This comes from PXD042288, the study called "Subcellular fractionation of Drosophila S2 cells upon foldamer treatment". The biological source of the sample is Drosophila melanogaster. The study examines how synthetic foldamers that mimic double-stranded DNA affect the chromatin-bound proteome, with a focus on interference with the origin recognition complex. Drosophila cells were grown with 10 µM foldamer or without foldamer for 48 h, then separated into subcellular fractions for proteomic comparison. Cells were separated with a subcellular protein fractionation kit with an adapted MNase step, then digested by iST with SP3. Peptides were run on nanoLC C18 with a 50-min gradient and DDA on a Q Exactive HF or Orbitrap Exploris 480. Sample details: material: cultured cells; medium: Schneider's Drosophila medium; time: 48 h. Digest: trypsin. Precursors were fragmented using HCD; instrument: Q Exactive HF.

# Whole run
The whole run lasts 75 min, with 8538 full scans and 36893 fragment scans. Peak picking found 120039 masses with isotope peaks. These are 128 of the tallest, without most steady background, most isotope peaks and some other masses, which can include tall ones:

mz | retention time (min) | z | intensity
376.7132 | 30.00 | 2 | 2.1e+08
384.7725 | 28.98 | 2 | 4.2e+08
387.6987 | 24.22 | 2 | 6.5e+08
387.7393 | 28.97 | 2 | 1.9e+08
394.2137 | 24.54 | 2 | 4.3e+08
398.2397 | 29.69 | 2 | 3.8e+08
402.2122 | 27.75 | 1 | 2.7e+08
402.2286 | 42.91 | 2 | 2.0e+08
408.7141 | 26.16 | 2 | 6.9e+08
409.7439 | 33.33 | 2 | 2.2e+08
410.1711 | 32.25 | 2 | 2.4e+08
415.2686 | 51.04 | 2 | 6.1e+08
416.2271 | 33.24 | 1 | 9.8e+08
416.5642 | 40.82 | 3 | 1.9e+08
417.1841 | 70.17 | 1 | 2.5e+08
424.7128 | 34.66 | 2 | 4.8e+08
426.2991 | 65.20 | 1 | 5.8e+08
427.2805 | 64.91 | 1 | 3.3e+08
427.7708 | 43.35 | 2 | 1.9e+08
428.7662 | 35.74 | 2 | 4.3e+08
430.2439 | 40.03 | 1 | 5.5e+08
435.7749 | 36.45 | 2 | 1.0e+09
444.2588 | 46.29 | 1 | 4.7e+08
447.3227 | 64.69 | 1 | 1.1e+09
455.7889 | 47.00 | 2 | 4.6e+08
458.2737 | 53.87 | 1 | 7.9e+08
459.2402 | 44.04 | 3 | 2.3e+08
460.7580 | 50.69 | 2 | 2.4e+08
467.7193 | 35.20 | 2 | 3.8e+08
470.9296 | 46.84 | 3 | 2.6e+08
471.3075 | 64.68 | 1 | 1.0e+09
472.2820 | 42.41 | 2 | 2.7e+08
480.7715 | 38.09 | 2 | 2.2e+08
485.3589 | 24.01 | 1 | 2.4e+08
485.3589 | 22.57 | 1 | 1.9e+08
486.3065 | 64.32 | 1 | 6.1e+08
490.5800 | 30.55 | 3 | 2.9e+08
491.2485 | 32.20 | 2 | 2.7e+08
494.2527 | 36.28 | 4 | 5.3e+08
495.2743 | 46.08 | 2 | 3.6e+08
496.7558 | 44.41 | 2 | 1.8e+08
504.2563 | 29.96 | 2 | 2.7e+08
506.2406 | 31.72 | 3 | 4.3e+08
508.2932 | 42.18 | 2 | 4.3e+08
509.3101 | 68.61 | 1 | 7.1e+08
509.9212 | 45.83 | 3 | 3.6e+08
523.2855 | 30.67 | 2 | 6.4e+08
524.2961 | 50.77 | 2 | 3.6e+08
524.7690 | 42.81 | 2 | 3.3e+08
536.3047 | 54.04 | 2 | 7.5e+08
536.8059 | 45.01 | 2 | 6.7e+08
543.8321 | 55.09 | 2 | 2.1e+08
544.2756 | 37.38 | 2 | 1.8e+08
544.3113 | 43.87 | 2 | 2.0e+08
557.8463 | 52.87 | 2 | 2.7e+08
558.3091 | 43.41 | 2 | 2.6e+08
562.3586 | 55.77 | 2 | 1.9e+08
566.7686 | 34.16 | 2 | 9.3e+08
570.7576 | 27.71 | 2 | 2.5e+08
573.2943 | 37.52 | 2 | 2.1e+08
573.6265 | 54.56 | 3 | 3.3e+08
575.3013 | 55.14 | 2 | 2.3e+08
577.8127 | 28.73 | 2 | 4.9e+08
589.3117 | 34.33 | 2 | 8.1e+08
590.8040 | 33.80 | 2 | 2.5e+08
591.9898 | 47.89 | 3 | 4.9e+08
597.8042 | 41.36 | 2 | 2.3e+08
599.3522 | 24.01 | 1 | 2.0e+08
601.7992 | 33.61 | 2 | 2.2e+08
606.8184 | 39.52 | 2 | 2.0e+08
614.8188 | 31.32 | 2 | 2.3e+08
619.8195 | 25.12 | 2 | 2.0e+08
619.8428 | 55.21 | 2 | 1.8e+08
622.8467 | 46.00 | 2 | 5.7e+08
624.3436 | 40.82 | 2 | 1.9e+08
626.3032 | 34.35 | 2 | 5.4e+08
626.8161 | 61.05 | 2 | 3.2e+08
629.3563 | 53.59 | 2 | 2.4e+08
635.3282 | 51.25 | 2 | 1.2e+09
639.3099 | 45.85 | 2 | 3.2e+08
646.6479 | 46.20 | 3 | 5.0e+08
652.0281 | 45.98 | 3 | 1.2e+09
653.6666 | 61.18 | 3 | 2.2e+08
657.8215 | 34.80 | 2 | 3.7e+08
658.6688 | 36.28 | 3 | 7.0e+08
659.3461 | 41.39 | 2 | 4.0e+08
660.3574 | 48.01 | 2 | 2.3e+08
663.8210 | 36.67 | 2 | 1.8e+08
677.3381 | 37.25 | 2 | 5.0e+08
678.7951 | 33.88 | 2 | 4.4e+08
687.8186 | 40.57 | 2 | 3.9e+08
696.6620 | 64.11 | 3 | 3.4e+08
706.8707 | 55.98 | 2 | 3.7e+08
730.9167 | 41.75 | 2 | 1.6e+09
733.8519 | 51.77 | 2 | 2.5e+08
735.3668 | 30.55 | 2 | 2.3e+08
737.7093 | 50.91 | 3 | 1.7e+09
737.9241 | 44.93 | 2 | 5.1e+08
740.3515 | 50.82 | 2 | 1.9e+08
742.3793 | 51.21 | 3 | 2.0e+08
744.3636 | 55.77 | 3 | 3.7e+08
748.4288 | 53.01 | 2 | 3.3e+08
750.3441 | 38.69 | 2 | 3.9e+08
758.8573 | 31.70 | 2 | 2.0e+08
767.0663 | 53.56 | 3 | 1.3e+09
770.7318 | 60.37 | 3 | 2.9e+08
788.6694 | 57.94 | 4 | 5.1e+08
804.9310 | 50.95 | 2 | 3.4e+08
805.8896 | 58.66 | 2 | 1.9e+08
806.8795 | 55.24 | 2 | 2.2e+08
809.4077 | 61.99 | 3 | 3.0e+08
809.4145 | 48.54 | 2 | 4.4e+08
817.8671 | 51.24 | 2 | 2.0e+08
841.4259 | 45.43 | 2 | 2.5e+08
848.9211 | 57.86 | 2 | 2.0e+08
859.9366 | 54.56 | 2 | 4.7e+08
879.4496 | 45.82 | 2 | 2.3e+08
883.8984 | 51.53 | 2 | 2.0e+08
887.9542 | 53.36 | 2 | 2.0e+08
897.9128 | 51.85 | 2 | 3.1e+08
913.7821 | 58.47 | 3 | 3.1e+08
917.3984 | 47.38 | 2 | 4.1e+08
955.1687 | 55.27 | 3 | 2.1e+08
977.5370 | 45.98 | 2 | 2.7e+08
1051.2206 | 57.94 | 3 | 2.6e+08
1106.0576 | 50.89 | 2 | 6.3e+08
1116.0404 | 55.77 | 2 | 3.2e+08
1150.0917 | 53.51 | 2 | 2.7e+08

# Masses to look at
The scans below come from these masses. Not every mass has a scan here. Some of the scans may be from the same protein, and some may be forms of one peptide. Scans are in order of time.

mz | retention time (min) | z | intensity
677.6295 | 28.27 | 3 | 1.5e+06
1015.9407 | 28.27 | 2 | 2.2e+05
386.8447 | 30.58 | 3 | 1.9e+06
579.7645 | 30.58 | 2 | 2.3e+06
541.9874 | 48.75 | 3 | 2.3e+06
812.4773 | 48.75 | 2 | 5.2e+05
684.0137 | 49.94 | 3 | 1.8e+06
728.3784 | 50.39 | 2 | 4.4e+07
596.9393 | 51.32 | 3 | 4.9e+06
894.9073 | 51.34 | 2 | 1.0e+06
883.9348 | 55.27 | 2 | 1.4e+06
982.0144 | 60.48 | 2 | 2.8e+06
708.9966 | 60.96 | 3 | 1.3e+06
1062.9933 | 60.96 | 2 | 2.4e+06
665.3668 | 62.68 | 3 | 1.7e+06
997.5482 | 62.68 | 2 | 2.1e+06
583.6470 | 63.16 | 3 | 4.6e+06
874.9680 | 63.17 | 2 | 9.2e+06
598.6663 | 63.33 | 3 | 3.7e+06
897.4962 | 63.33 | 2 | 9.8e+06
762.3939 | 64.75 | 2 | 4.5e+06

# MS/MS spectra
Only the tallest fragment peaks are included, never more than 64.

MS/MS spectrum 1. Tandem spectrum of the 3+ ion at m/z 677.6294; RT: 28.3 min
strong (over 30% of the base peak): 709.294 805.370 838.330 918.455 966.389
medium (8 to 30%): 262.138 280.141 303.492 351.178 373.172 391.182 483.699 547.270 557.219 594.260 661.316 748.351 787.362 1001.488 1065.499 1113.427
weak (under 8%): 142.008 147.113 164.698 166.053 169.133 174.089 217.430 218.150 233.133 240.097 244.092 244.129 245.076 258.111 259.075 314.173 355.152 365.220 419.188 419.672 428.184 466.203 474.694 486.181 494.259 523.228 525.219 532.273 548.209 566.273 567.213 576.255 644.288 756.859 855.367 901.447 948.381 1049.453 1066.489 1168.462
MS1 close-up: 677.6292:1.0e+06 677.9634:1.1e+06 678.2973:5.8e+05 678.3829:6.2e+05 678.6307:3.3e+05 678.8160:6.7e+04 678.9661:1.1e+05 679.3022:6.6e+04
Ions assigned: 147.11 -> y1+, 262.14 -> y2+, 391.18 -> y3+, 547.27 -> y5+, 661.32 -> y6+, 748.35 -> y7+, 805.37 -> y8+, 918.46 -> y9+, 1065.50 -> y10+, 280.14 -> b3+, 351.18 -> b4+, 466.20 -> b5+, 523.23 -> b6+, 594.26 -> b7+, 709.29 -> b8+, 355.15 -> b8++, 838.33 -> b9+, 419.67 -> b9++, 966.39 -> b10+, 483.70 -> b10++, 1113.43 -> b11+, 557.22 -> b11++, 244.13 -> y2-H2O+, 373.17 -> y3-H2O+, 644.29 -> y6-NH3+, 787.36 -> y8-H2O+, 1001.49 -> y10-CH4SO+, 576.26 -> b7-H2O+, 948.38 -> b10-H2O+, 474.69 -> b10-H2O++, 548.21 -> b11-H2O++, 244.09 -> internal ADG, 245.08 -> internal DE
ID: AAHADGADEQM[+15.9949]LGSNGVEDK
Match probability: 99%
From: alpha-glucosidase (CD98hc, A0A0B4KGE4)

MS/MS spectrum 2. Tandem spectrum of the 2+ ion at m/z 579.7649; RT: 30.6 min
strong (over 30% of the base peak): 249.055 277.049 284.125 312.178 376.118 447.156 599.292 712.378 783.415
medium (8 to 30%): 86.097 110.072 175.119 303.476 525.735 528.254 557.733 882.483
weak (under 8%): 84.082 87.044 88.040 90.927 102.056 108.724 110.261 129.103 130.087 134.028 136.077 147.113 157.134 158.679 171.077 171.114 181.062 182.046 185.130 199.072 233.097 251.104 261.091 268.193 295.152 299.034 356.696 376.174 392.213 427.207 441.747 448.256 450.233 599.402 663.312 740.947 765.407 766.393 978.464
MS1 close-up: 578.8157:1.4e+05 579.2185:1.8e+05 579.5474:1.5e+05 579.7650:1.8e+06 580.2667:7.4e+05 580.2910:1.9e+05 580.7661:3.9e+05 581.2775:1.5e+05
Ions assigned: 175.12 -> y1+, 312.18 -> y2+, 427.21 -> y3+, 528.25 -> y4+, 599.29 -> y5+, 712.38 -> y6+, 356.70 -> y6++, 783.42 -> y7+, 392.21 -> y7++, 882.48 -> y8+, 441.75 -> y8++, 277.05 -> b2+, 376.12 -> b3+, 447.16 -> b4+, 295.15 -> y2-NH3+, 765.41 -> y7-H2O+, 766.39 -> y7-NH3+, 88.04 -> a1+, 249.06 -> a2+, 157.13 -> internal AI-CO, 171.11 -> internal VA, 185.13 -> internal AI, 233.10 -> internal C[+58.0055]V-CO, 261.09 -> internal C[+58.0055]V, 86.10 -> L/I immonium, 110.07 -> H immonium
ID: DC[+58.0055]VAIATDHR
Match probability: 90%
From: Proteasome subunit beta type-3 (Prosbeta3, Q9XYN7)

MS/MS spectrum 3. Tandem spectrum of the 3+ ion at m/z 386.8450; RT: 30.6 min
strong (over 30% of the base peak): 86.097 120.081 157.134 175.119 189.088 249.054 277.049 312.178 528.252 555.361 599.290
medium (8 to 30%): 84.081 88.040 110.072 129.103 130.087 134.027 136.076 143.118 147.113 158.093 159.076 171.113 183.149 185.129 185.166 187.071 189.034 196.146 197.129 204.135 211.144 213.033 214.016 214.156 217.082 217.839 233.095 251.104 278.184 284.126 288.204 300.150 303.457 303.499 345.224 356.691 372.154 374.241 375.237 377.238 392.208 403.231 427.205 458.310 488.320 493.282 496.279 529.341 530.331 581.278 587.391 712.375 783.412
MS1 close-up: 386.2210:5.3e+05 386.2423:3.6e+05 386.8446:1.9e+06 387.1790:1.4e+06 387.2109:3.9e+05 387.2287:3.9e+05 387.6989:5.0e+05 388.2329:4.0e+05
Same neutral mass as scan 2, in a different charge state and at about the same time. Recurring here: that scan's y2+, y3+, y4+, y5+, y6+, y6++, y7+ and y7++.
Ions assigned: 175.12 -> y1+, 312.18 -> y2+, 427.21 -> y3+, 528.25 -> y4+, 599.29 -> y5+, 300.15 -> y5++, 712.38 -> y6+, 356.69 -> y6++, 783.41 -> y7+, 392.21 -> y7++, 277.05 -> b2+, 158.09 -> y1-NH3+, 581.28 -> y5-H2O+, 88.04 -> a1+, 249.05 -> a2+, 143.12 -> internal VA-CO, 157.13 -> internal AI-CO, 171.11 -> internal VA, 185.13 -> internal AI, 189.09 -> internal TD-CO, 217.08 -> internal TD, 86.10 -> L/I immonium, 110.07 -> H immonium
ID: DC[+58.0055]VAIATDHR
Match probability: 90%
From: Proteasome subunit beta type-3 (Prosbeta3, Q9XYN7)

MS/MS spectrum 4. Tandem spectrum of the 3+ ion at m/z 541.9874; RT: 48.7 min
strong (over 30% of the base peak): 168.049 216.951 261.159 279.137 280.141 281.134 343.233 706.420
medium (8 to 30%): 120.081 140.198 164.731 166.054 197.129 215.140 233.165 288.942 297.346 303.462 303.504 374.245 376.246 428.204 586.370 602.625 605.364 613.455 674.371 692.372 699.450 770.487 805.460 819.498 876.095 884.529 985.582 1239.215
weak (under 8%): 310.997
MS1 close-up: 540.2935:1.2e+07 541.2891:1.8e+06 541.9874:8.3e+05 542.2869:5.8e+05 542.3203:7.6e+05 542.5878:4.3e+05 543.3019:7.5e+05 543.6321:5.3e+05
Ions assigned: 343.23 -> y3+, 605.36 -> y5+, 706.42 -> y6+, 819.50 -> y7+, 692.37 -> b7+, 805.46 -> b8+
ID: VAPHSSIILTYVPVK
Match probability: 90%
From: alpha-glucosidase (CD98hc, A0A0B4KGE4)

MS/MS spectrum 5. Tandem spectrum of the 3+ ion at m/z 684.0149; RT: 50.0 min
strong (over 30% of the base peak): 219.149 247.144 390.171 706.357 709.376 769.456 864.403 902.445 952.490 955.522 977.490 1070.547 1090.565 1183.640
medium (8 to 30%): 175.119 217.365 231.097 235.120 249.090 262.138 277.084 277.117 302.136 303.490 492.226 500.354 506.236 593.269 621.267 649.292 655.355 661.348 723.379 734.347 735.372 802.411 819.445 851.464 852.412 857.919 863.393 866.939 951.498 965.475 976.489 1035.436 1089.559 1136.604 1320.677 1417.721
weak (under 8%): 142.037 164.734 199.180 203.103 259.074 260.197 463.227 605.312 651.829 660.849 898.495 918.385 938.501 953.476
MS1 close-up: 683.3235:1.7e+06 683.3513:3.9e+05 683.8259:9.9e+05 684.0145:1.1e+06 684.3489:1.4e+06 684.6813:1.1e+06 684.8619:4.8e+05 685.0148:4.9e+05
Ions assigned: 175.12 -> y1+, 500.35 -> y4+, 769.46 -> y7+, 898.50 -> y8+, 955.52 -> y9+, 1070.55 -> y10+, 1183.64 -> y11+, 1320.68 -> y12+, 660.85 -> y12++, 709.38 -> y13++, 802.41 -> y15++, 866.94 -> y16++, 902.45 -> y17++, 247.14 -> b2+, 938.50 -> y9-NH3+, 857.92 -> y16-H2O++, 219.15 -> a2+, 235.12 -> internal PH, 463.23 -> internal PHID, 649.29 -> internal PHIDGE, 661.35 -> y12++ 13C
ID: FVAEGEPHIDGEPGDLIVR
Match probability: 99%
From: DnaJ homolog shv (shv, Q9VPQ2)

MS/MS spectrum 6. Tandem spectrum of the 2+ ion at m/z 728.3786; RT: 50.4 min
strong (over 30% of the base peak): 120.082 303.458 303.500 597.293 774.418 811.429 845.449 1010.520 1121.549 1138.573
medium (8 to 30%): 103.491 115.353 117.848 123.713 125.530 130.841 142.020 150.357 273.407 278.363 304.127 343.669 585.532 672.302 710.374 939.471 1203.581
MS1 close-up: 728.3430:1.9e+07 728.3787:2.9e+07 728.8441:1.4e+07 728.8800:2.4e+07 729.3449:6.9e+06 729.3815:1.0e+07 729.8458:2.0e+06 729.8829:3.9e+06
Ions assigned: 597.29 -> y5+, 710.37 -> y6+, 811.43 -> y7+, 939.47 -> y8+, 1010.52 -> y9+, 1138.57 -> y10+, 1121.55 -> y10-NH3+, 120.08 -> F immonium
ID: FGIQAQTISTDFK
Match probability: 99%
From: Proteasome subunit beta type-3 (Prosbeta3, Q9XYN7)

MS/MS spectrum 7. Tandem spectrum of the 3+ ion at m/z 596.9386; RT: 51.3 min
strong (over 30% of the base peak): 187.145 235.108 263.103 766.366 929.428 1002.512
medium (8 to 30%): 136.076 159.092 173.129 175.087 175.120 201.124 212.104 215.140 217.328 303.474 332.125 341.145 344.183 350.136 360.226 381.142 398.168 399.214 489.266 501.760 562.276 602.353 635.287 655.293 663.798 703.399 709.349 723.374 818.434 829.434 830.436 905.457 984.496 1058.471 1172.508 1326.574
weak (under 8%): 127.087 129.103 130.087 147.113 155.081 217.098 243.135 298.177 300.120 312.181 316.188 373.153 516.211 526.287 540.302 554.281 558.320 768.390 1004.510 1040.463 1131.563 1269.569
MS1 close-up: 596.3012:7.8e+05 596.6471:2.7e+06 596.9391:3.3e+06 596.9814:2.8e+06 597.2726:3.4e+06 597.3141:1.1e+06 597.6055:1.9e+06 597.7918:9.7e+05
Ions assigned: 175.12 -> y1+, 312.18 -> y2+, 399.21 -> y3+, 562.28 -> y4+, 709.35 -> y5+, 766.37 -> y6+, 929.43 -> y7+, 1058.47 -> y8+, 1172.51 -> y9+, 1269.57 -> y10+, 635.29 -> y10++, 663.80 -> y11++, 263.10 -> b2+, 350.14 -> b3+, 1040.46 -> y8-H2O+, 655.29 -> y11-NH3++, 332.13 -> b3-H2O+, 235.11 -> a2+, 127.09 -> internal GP-CO, 155.08 -> internal GP, 173.13 -> internal SL-CO, 201.12 -> internal SL, 212.10 -> internal PN, 341.15 -> internal PNE, 398.17 -> internal GPNE, 136.08 -> Y immonium
ID: DFSLGPNEYGFYSHR
Match probability: 99%
From: alpha-glucosidase (CD98hc, A0A0B4KGE4)
Likely co-fragmented peptide: TITLEVEPSDTIENVK (3+), giving 147.11 -> y1+, 215.14 -> b2+, 316.19 -> b3+, 360.23 -> y3+, 489.27 -> y4+, 602.35 -> y5+, 703.40 -> y6+, 818.43 -> y7+, 905.46 -> y8+, 1002.51 -> y9+, 1131.56 -> y10+

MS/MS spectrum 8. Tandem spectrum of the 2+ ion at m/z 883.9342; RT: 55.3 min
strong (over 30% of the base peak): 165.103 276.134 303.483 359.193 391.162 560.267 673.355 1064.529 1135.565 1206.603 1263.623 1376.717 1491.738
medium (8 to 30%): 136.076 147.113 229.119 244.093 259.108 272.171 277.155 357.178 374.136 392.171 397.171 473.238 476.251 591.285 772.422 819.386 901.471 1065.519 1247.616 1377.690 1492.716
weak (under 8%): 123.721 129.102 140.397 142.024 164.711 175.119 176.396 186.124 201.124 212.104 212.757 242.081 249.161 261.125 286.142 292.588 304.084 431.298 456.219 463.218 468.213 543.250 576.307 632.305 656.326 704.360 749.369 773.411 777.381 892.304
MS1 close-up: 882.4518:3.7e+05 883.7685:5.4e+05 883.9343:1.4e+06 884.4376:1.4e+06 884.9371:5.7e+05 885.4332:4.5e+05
Ions assigned: 147.11 -> y1+, 359.19 -> y3+, 473.24 -> y4+, 560.27 -> y5+, 673.36 -> y6+, 772.42 -> y7+, 901.47 -> y8+, 1064.53 -> y9+, 1135.57 -> y10+, 1206.60 -> y11+, 1263.62 -> y12+, 1376.72 -> y13+, 1491.74 -> y14+, 276.13 -> b2+, 391.16 -> b3+, 632.31 -> b6+, 129.10 -> y1-H2O+, 656.33 -> y6-NH3+, 259.11 -> b2-NH3+, 374.14 -> b3-NH3+, 201.12 -> internal LS, 212.10 -> internal NP, 229.12 -> internal DL, 244.09 -> internal QD, 286.14 -> internal DLG, 357.18 -> internal QDL, 463.22 -> internal AYEV, 136.08 -> Y immonium
ID: FQDLGAAYEVLSNPDK
Match probability: 99%
From: DnaJ homolog shv (shv, Q9VPQ2)

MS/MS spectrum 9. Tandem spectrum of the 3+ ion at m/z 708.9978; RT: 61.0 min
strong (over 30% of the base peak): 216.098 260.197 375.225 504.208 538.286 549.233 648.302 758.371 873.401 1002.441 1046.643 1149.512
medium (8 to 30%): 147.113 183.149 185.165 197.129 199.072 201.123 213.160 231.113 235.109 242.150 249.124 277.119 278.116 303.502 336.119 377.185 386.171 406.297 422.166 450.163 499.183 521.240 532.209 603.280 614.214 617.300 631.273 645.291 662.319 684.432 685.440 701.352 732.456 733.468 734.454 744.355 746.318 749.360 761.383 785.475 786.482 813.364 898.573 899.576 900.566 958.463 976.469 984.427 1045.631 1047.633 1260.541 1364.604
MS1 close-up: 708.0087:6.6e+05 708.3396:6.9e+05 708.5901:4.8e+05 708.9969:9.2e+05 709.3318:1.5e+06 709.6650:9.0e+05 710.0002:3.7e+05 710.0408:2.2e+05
Ions assigned: 147.11 -> y1+, 260.20 -> y2+, 375.23 -> y3+, 538.29 -> y4+, 701.35 -> y5+, 758.37 -> y6+, 873.40 -> y7+, 1002.44 -> y8+, 1149.51 -> y9+, 1364.60 -> y11+, 386.17 -> b4+, 549.23 -> b5+, 648.30 -> b6+, 761.38 -> b7+, 976.47 -> b9+, 984.43 -> y8-H2O+, 1260.54 -> y10-NH3+, 532.21 -> b5-NH3+, 631.27 -> b6-NH3+, 744.36 -> b7-NH3+, 958.46 -> b9-H2O+, 521.24 -> a5+, 185.17 -> internal VL-CO, 201.12 -> internal LS, 213.16 -> internal VL, 216.10 -> internal SQ, 249.12 -> internal FE-CO, 277.12 -> internal FE, 278.12 -> internal NY, 336.12 -> internal DGY, 377.19 -> internal NYV, 450.16 -> internal GDNY, 499.18 -> internal DGYY
ID: VGDNYVLSQFEDGYYDLK
Match probability: 99%
From: alpha-glucosidase (CD98hc, A0A0B4KGE4)
Likely co-fragmented peptide: GALQFLTPVLVEK (2+), giving 242.15 -> b3+, 684.43 -> y6+, 785.48 -> y7+, 1045.63 -> y9+

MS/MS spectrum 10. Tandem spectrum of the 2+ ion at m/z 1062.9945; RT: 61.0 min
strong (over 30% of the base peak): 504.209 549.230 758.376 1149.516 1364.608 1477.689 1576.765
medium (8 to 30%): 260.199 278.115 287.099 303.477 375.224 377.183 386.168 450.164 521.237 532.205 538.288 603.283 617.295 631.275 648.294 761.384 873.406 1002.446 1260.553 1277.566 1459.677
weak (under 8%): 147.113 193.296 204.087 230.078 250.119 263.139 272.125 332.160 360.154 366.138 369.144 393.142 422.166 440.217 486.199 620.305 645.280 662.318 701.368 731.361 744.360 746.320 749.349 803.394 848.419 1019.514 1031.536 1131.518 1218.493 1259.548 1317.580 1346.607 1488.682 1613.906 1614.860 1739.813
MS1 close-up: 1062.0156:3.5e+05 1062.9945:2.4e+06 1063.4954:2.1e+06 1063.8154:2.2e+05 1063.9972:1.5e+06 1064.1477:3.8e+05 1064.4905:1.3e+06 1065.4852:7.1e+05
Same neutral mass as scan 9, in a different charge state and at about the same time. Recurring here: that scan's y2+, y3+, y4+, y6+, y7+, y8+, y9+ and y11+.
Ions assigned: 147.11 -> y1+, 260.20 -> y2+, 375.22 -> y3+, 538.29 -> y4+, 758.38 -> y6+, 873.41 -> y7+, 1002.45 -> y8+, 1149.52 -> y9+, 1277.57 -> y10+, 1364.61 -> y11+, 1477.69 -> y12+, 1576.77 -> y13+, 1739.81 -> y14+, 272.13 -> b3+, 386.17 -> b4+, 549.23 -> b5+, 648.29 -> b6+, 761.38 -> b7+, 848.42 -> b8+, 1131.52 -> y9-H2O+, 1259.55 -> y10-H2O+, 1260.55 -> y10-NH3+, 1346.61 -> y11-H2O+, 1459.68 -> y12-H2O+, 369.14 -> b4-NH3+, 532.21 -> b5-NH3+, 631.28 -> b6-NH3+, 744.36 -> b7-NH3+, 521.24 -> a5+, 620.31 -> a6+, 230.08 -> internal DN, 250.12 -> internal NY-CO, 263.14 -> internal YV, 278.12 -> internal NY, 287.10 -> internal GDN, 377.18 -> internal NYV, 393.14 -> internal DNY, 450.16 -> internal GDNY
ID: VGDNYVLSQFEDGYYDLK
Match probability: 99%
From: alpha-glucosidase (CD98hc, A0A0B4KGE4)

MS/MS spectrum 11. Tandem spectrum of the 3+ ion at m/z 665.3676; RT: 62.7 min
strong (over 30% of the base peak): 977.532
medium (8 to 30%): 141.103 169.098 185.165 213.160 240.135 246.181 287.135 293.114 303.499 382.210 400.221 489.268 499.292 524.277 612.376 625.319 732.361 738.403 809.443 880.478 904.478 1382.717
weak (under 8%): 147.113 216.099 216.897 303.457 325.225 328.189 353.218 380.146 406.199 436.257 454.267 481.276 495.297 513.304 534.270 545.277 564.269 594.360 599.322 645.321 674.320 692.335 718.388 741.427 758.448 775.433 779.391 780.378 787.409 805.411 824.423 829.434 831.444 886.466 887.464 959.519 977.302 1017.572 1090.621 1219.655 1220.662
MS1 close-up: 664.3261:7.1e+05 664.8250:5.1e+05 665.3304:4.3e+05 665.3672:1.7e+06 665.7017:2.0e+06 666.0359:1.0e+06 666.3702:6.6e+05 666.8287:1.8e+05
Ions assigned: 147.11 -> y1+, 246.18 -> y2+, 524.28 -> y4+, 625.32 -> y5+, 738.40 -> y6+, 809.44 -> y7+, 880.48 -> y8+, 977.53 -> y9+, 489.27 -> y9++, 1090.62 -> y10+, 1219.66 -> y11+, 1382.72 -> y12+, 213.16 -> b2+, 499.29 -> b6+, 612.38 -> b7+, 775.43 -> b8+, 904.48 -> b9+, 1017.57 -> b10+, 959.52 -> y9-H2O+, 353.22 -> b4-H2O+, 481.28 -> b6-H2O+, 594.36 -> b7-H2O+, 886.47 -> b9-H2O+, 185.17 -> a2+, 141.10 -> internal PA-CO, 169.10 -> internal PA, 216.10 -> internal SAG, 240.14 -> internal PAA, 287.14 -> internal SAGA, 293.11 -> internal YE, 380.15 -> internal TYD, 406.20 -> internal IYE, 454.27 -> internal PAALT, 1220.66 -> y11+ 13C
ID: LVSAGAIYELPAALTYDVK
Match probability: 99%
From: alpha-glucosidase (CD98hc, A0A0B4KGE4)

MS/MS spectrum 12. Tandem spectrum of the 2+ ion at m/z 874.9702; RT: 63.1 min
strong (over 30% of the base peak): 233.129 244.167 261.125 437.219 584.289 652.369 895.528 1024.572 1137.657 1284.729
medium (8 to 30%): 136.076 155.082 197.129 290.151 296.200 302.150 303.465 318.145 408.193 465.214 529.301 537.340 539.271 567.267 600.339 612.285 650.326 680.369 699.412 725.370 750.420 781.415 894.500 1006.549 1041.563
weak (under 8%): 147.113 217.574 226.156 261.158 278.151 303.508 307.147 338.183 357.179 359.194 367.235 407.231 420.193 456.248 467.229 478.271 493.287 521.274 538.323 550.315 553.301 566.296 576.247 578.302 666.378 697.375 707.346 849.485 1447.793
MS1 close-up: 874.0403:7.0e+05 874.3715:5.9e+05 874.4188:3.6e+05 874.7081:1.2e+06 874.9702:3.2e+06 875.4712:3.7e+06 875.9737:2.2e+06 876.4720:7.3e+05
Ions assigned: 147.11 -> y1+, 244.17 -> y2+, 359.19 -> y3+, 529.30 -> y5+, 600.34 -> y6+, 699.41 -> y7+, 895.53 -> y9+, 1024.57 -> y10+, 1137.66 -> y11+, 1284.73 -> y12+, 1447.79 -> y13+, 302.15 -> b3+, 465.21 -> b4+, 612.29 -> b5+, 725.37 -> b6+, 226.16 -> y2-H2O+, 437.22 -> a4+, 584.29 -> a5+, 697.38 -> a6+, 155.08 -> internal GP, 197.13 -> internal PV, 233.13 -> internal PY-CO, 261.13 -> internal PY, 296.20 -> internal PVV, 318.15 -> internal GPY, 357.18 -> internal AGLD, 367.24 -> internal PVVA, 408.19 -> internal PYF, 537.34 -> internal PVVAGL, 650.33 -> internal PYFIE, 136.08 -> Y immonium
ID: FGPYFIEPVVAGLDPK
Match probability: 99%
From: Proteasome subunit beta type-3 (Prosbeta3, Q9XYN7)

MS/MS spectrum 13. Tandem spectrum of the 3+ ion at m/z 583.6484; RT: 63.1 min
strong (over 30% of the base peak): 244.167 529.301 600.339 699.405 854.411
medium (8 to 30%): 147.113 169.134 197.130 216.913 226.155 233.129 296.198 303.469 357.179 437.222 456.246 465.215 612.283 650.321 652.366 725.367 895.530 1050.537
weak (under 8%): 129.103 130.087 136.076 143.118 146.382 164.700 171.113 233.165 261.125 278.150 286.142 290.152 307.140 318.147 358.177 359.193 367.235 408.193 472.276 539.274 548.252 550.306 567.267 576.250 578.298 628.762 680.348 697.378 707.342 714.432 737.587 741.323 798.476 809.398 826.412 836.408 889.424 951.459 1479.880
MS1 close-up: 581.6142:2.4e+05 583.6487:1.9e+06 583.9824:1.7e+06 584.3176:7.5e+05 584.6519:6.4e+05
Same neutral mass as scan 12, at another charge and at about the same time. The peaks in common include scan 12's b6+, y1+, y2+, y3+, y5+, y6+, y7+ and y9+.
Ions assigned: 147.11 -> y1+, 244.17 -> y2+, 359.19 -> y3+, 472.28 -> y4+, 529.30 -> y5+, 600.34 -> y6+, 699.41 -> y7+, 798.48 -> y8+, 895.53 -> y9+, 465.22 -> b4+, 612.28 -> b5+, 725.37 -> b6+, 854.41 -> b7+, 951.46 -> b8+, 1050.54 -> b9+, 129.10 -> y1-H2O+, 130.09 -> y1-NH3+, 226.16 -> y2-H2O+, 836.41 -> b7-H2O+, 437.22 -> a4+, 826.41 -> a7+, 143.12 -> internal VA-CO, 169.13 -> internal PV-CO, 171.11 -> internal VA, 197.13 -> internal PV, 233.13 -> internal PY-CO, 261.13 -> internal PY, 286.14 -> internal GLD, 296.20 -> internal PVV, 318.15 -> internal GPY, 357.18 -> internal AGLD, 367.24 -> internal PVVA, 408.19 -> internal PYF, 650.32 -> internal PYFIE, 136.08 -> Y immonium
ID: FGPYFIEPVVAGLDPK
Match probability: 99%
From: Proteasome subunit beta type-3 (Prosbeta3, Q9XYN7)

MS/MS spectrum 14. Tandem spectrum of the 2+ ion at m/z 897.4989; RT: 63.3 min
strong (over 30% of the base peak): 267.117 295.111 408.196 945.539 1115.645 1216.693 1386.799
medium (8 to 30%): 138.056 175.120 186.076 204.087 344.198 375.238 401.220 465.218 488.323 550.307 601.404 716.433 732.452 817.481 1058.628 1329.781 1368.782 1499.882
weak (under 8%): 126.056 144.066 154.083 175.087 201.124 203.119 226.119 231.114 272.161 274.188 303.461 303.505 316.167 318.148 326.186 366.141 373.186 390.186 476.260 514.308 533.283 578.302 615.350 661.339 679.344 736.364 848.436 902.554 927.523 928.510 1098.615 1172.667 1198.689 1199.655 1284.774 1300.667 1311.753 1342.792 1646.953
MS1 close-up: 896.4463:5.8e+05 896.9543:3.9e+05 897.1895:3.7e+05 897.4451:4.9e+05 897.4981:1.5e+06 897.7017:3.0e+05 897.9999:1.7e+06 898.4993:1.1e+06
Ions assigned: 175.12 -> y1+, 274.19 -> y2+, 375.24 -> y3+, 488.32 -> y4+, 601.40 -> y5+, 716.43 -> y6+, 817.48 -> y7+, 945.54 -> y8+, 1058.63 -> y9+, 1115.65 -> y10+, 1216.69 -> y11+, 1329.78 -> y12+, 1386.80 -> y13+, 1499.88 -> y14+, 1646.95 -> y15+, 295.11 -> b2+, 408.20 -> b3+, 465.22 -> b4+, 578.30 -> b5+, 679.34 -> b6+, 927.52 -> y8-H2O+, 928.51 -> y8-NH3+, 1098.62 -> y10-NH3+, 1198.69 -> y11-H2O+, 1368.78 -> y13-H2O+, 231.11 -> b2-CH4SO+, 344.20 -> b3-CH4SO+, 390.19 -> b3-H2O+, 401.22 -> b4-CH4SO+, 514.31 -> b5-CH4SO+, 615.35 -> b6-CH4SO+, 661.34 -> b6-H2O+, 267.12 -> a2+, 550.31 -> a5+, 201.12 -> internal TV, 272.16 -> internal GLT
ID: M[+15.9949]FLGLTGLQTDILTVR
Match probability: 99%
From: Proteasome subunit beta type-3 (Prosbeta3, Q9XYN7)

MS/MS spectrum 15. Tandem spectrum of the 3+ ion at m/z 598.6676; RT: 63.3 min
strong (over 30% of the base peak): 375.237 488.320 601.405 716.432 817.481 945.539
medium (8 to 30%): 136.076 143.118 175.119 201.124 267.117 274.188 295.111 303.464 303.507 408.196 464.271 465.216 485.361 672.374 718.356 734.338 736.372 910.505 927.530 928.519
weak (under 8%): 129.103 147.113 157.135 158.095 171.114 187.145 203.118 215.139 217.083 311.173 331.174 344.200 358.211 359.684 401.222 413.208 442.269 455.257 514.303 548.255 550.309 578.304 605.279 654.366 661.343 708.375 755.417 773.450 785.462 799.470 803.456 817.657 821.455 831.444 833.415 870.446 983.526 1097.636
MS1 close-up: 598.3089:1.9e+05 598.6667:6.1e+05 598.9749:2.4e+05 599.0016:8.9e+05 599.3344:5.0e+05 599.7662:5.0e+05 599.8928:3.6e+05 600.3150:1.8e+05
The same neutral mass as scan 14, at another charge and at about the same time. Recurring here: that scan's y1+, y2+, y3+, y4+, y5+, y6+, y7+ and y8+.
Ions assigned: 175.12 -> y1+, 274.19 -> y2+, 375.24 -> y3+, 488.32 -> y4+, 601.41 -> y5+, 716.43 -> y6+, 817.48 -> y7+, 945.54 -> y8+, 295.11 -> b2+, 408.20 -> b3+, 465.22 -> b4+, 578.30 -> b5+, 736.37 -> b7+, 158.10 -> y1-NH3+, 358.21 -> y3-NH3+, 799.47 -> y7-H2O+, 927.53 -> y8-H2O+, 928.52 -> y8-NH3+, 464.27 -> y8-H2O++, 1097.64 -> y10-H2O+, 344.20 -> b3-CH4SO+, 401.22 -> b4-CH4SO+, 514.30 -> b5-CH4SO+, 661.34 -> b6-H2O+, 672.37 -> b7-CH4SO+, 718.36 -> b7-H2O+, 785.46 -> b8-CH4SO+, 831.44 -> b8-H2O+, 267.12 -> a2+, 550.31 -> a5+, 708.38 -> a7+, 143.12 -> internal LG-CO, 171.11 -> internal LG, 187.15 -> internal LT-CO, 201.12 -> internal TV, 215.14 -> internal LT, 217.08 -> internal TD
ID: M[+15.9949]FLGLTGLQTDILTVR
Match probability: 99%
From: Proteasome subunit beta type-3 (Prosbeta3, Q9XYN7)

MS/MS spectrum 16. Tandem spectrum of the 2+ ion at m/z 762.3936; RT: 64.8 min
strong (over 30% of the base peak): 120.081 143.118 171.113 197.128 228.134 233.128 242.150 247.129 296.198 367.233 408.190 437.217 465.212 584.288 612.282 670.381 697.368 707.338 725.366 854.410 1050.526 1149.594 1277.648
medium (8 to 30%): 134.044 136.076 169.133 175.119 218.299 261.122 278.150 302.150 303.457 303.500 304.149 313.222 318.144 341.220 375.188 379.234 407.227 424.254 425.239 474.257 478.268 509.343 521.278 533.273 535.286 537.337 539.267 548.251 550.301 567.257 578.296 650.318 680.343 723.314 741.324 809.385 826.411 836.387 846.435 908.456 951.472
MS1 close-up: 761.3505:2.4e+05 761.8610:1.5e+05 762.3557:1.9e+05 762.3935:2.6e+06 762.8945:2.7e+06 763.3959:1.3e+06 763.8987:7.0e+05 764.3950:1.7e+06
Relative to scan 13, the neutral mass is about 225.15 Da lighter. Recurring here: scan 13's b4+, b5+, b6+, b7+, b8+ and b9+. Shifted by that mass: that scan's y3+ to 134.04 (y1+ here), y4+ to 247.13 (y2+ here), y5+ to 304.15 (y3+ here), y6+ to 375.19 (y4+ here), y7+ to 474.26 (y5+ here).
Ions assigned: 134.04 -> y1+, 247.13 -> y2+, 304.15 -> y3+, 375.19 -> y4+, 474.26 -> y5+, 670.38 -> y7+, 302.15 -> b3+, 465.21 -> b4+, 612.28 -> b5+, 725.37 -> b6+, 854.41 -> b7+, 951.47 -> b8+, 1050.53 -> b9+, 1149.59 -> b10+, 1277.65 -> b12+, 836.39 -> b7-H2O+, 437.22 -> a4+, 584.29 -> a5+, 697.37 -> a6+, 826.41 -> a7+, 228.13 -> internal VAG, 242.15 -> internal AGL, 296.20 -> internal PVV, 318.14 -> internal GPY, 341.22 -> internal VAGL, 367.23 -> internal PVVA, 408.19 -> internal PYF, 424.25 -> internal PVVAG, 425.24 -> internal EPVV, 521.28 -> internal PYFI, 537.34 -> internal PVVAGL, 650.32 -> internal PYFIE, 120.08 -> F immonium, 136.08 -> Y immonium
ID: FGPYFIEPVVAGLD
Match probability: 99%
From: Proteasome subunit beta type-3 (Prosbeta3, Q9XYN7)

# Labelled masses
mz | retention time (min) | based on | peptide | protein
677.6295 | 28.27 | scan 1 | AAHADGADEQM[+15.9949]LGSNGVEDK | CD98hc
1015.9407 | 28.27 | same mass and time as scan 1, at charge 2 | AAHADGADEQM[+15.9949]LGSNGVEDK | CD98hc
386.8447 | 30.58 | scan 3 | DC[+58.0055]VAIATDHR | Prosbeta3
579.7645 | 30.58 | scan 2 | DC[+58.0055]VAIATDHR | Prosbeta3
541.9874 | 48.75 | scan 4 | VAPHSSIILTYVPVK | CD98hc
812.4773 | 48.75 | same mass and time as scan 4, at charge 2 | VAPHSSIILTYVPVK | CD98hc
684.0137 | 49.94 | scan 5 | FVAEGEPHIDGEPGDLIVR | shv
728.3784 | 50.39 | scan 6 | FGIQAQTISTDFK | Prosbeta3
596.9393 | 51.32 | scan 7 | DFSLGPNEYGFYSHR | CD98hc
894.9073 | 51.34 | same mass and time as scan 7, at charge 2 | DFSLGPNEYGFYSHR | CD98hc
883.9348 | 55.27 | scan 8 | FQDLGAAYEVLSNPDK | shv
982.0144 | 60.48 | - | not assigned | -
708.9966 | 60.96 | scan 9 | VGDNYVLSQFEDGYYDLK | CD98hc
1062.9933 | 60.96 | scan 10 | VGDNYVLSQFEDGYYDLK | CD98hc
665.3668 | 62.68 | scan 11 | LVSAGAIYELPAALTYDVK | CD98hc
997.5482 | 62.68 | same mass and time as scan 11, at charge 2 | LVSAGAIYELPAALTYDVK | CD98hc
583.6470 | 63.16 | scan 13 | FGPYFIEPVVAGLDPK | Prosbeta3
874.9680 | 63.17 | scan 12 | FGPYFIEPVVAGLDPK | Prosbeta3
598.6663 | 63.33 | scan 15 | M[+15.9949]FLGLTGLQTDILTVR | Prosbeta3
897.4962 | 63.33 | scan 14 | M[+15.9949]FLGLTGLQTDILTVR | Prosbeta3
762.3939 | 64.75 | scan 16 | FGPYFIEPVVAGLD | Prosbeta3

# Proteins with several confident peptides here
- Scans 1, 4, 7, 9, 10 and 11: 5 peptides of alpha-glucosidase (CD98hc, A0A0B4KGE4). These scans cover residues 71-90, 207-225, 302-319, 369-383 and 613-627 of its 629 residues.
- Scans 2, 3, 6, 12, 13, 14, 15 and 16: 5 peptides of Proteasome subunit beta type-3 (Prosbeta3, Q9XYN7). These scans cover residues 18-40, 49-64 and 100-115 of its 205 residues.
- Scans 5 and 8: 2 peptides of DnaJ homolog shv (shv, Q9VPQ2). These scans cover residues 67-82 and 223-241 of its 354 residues.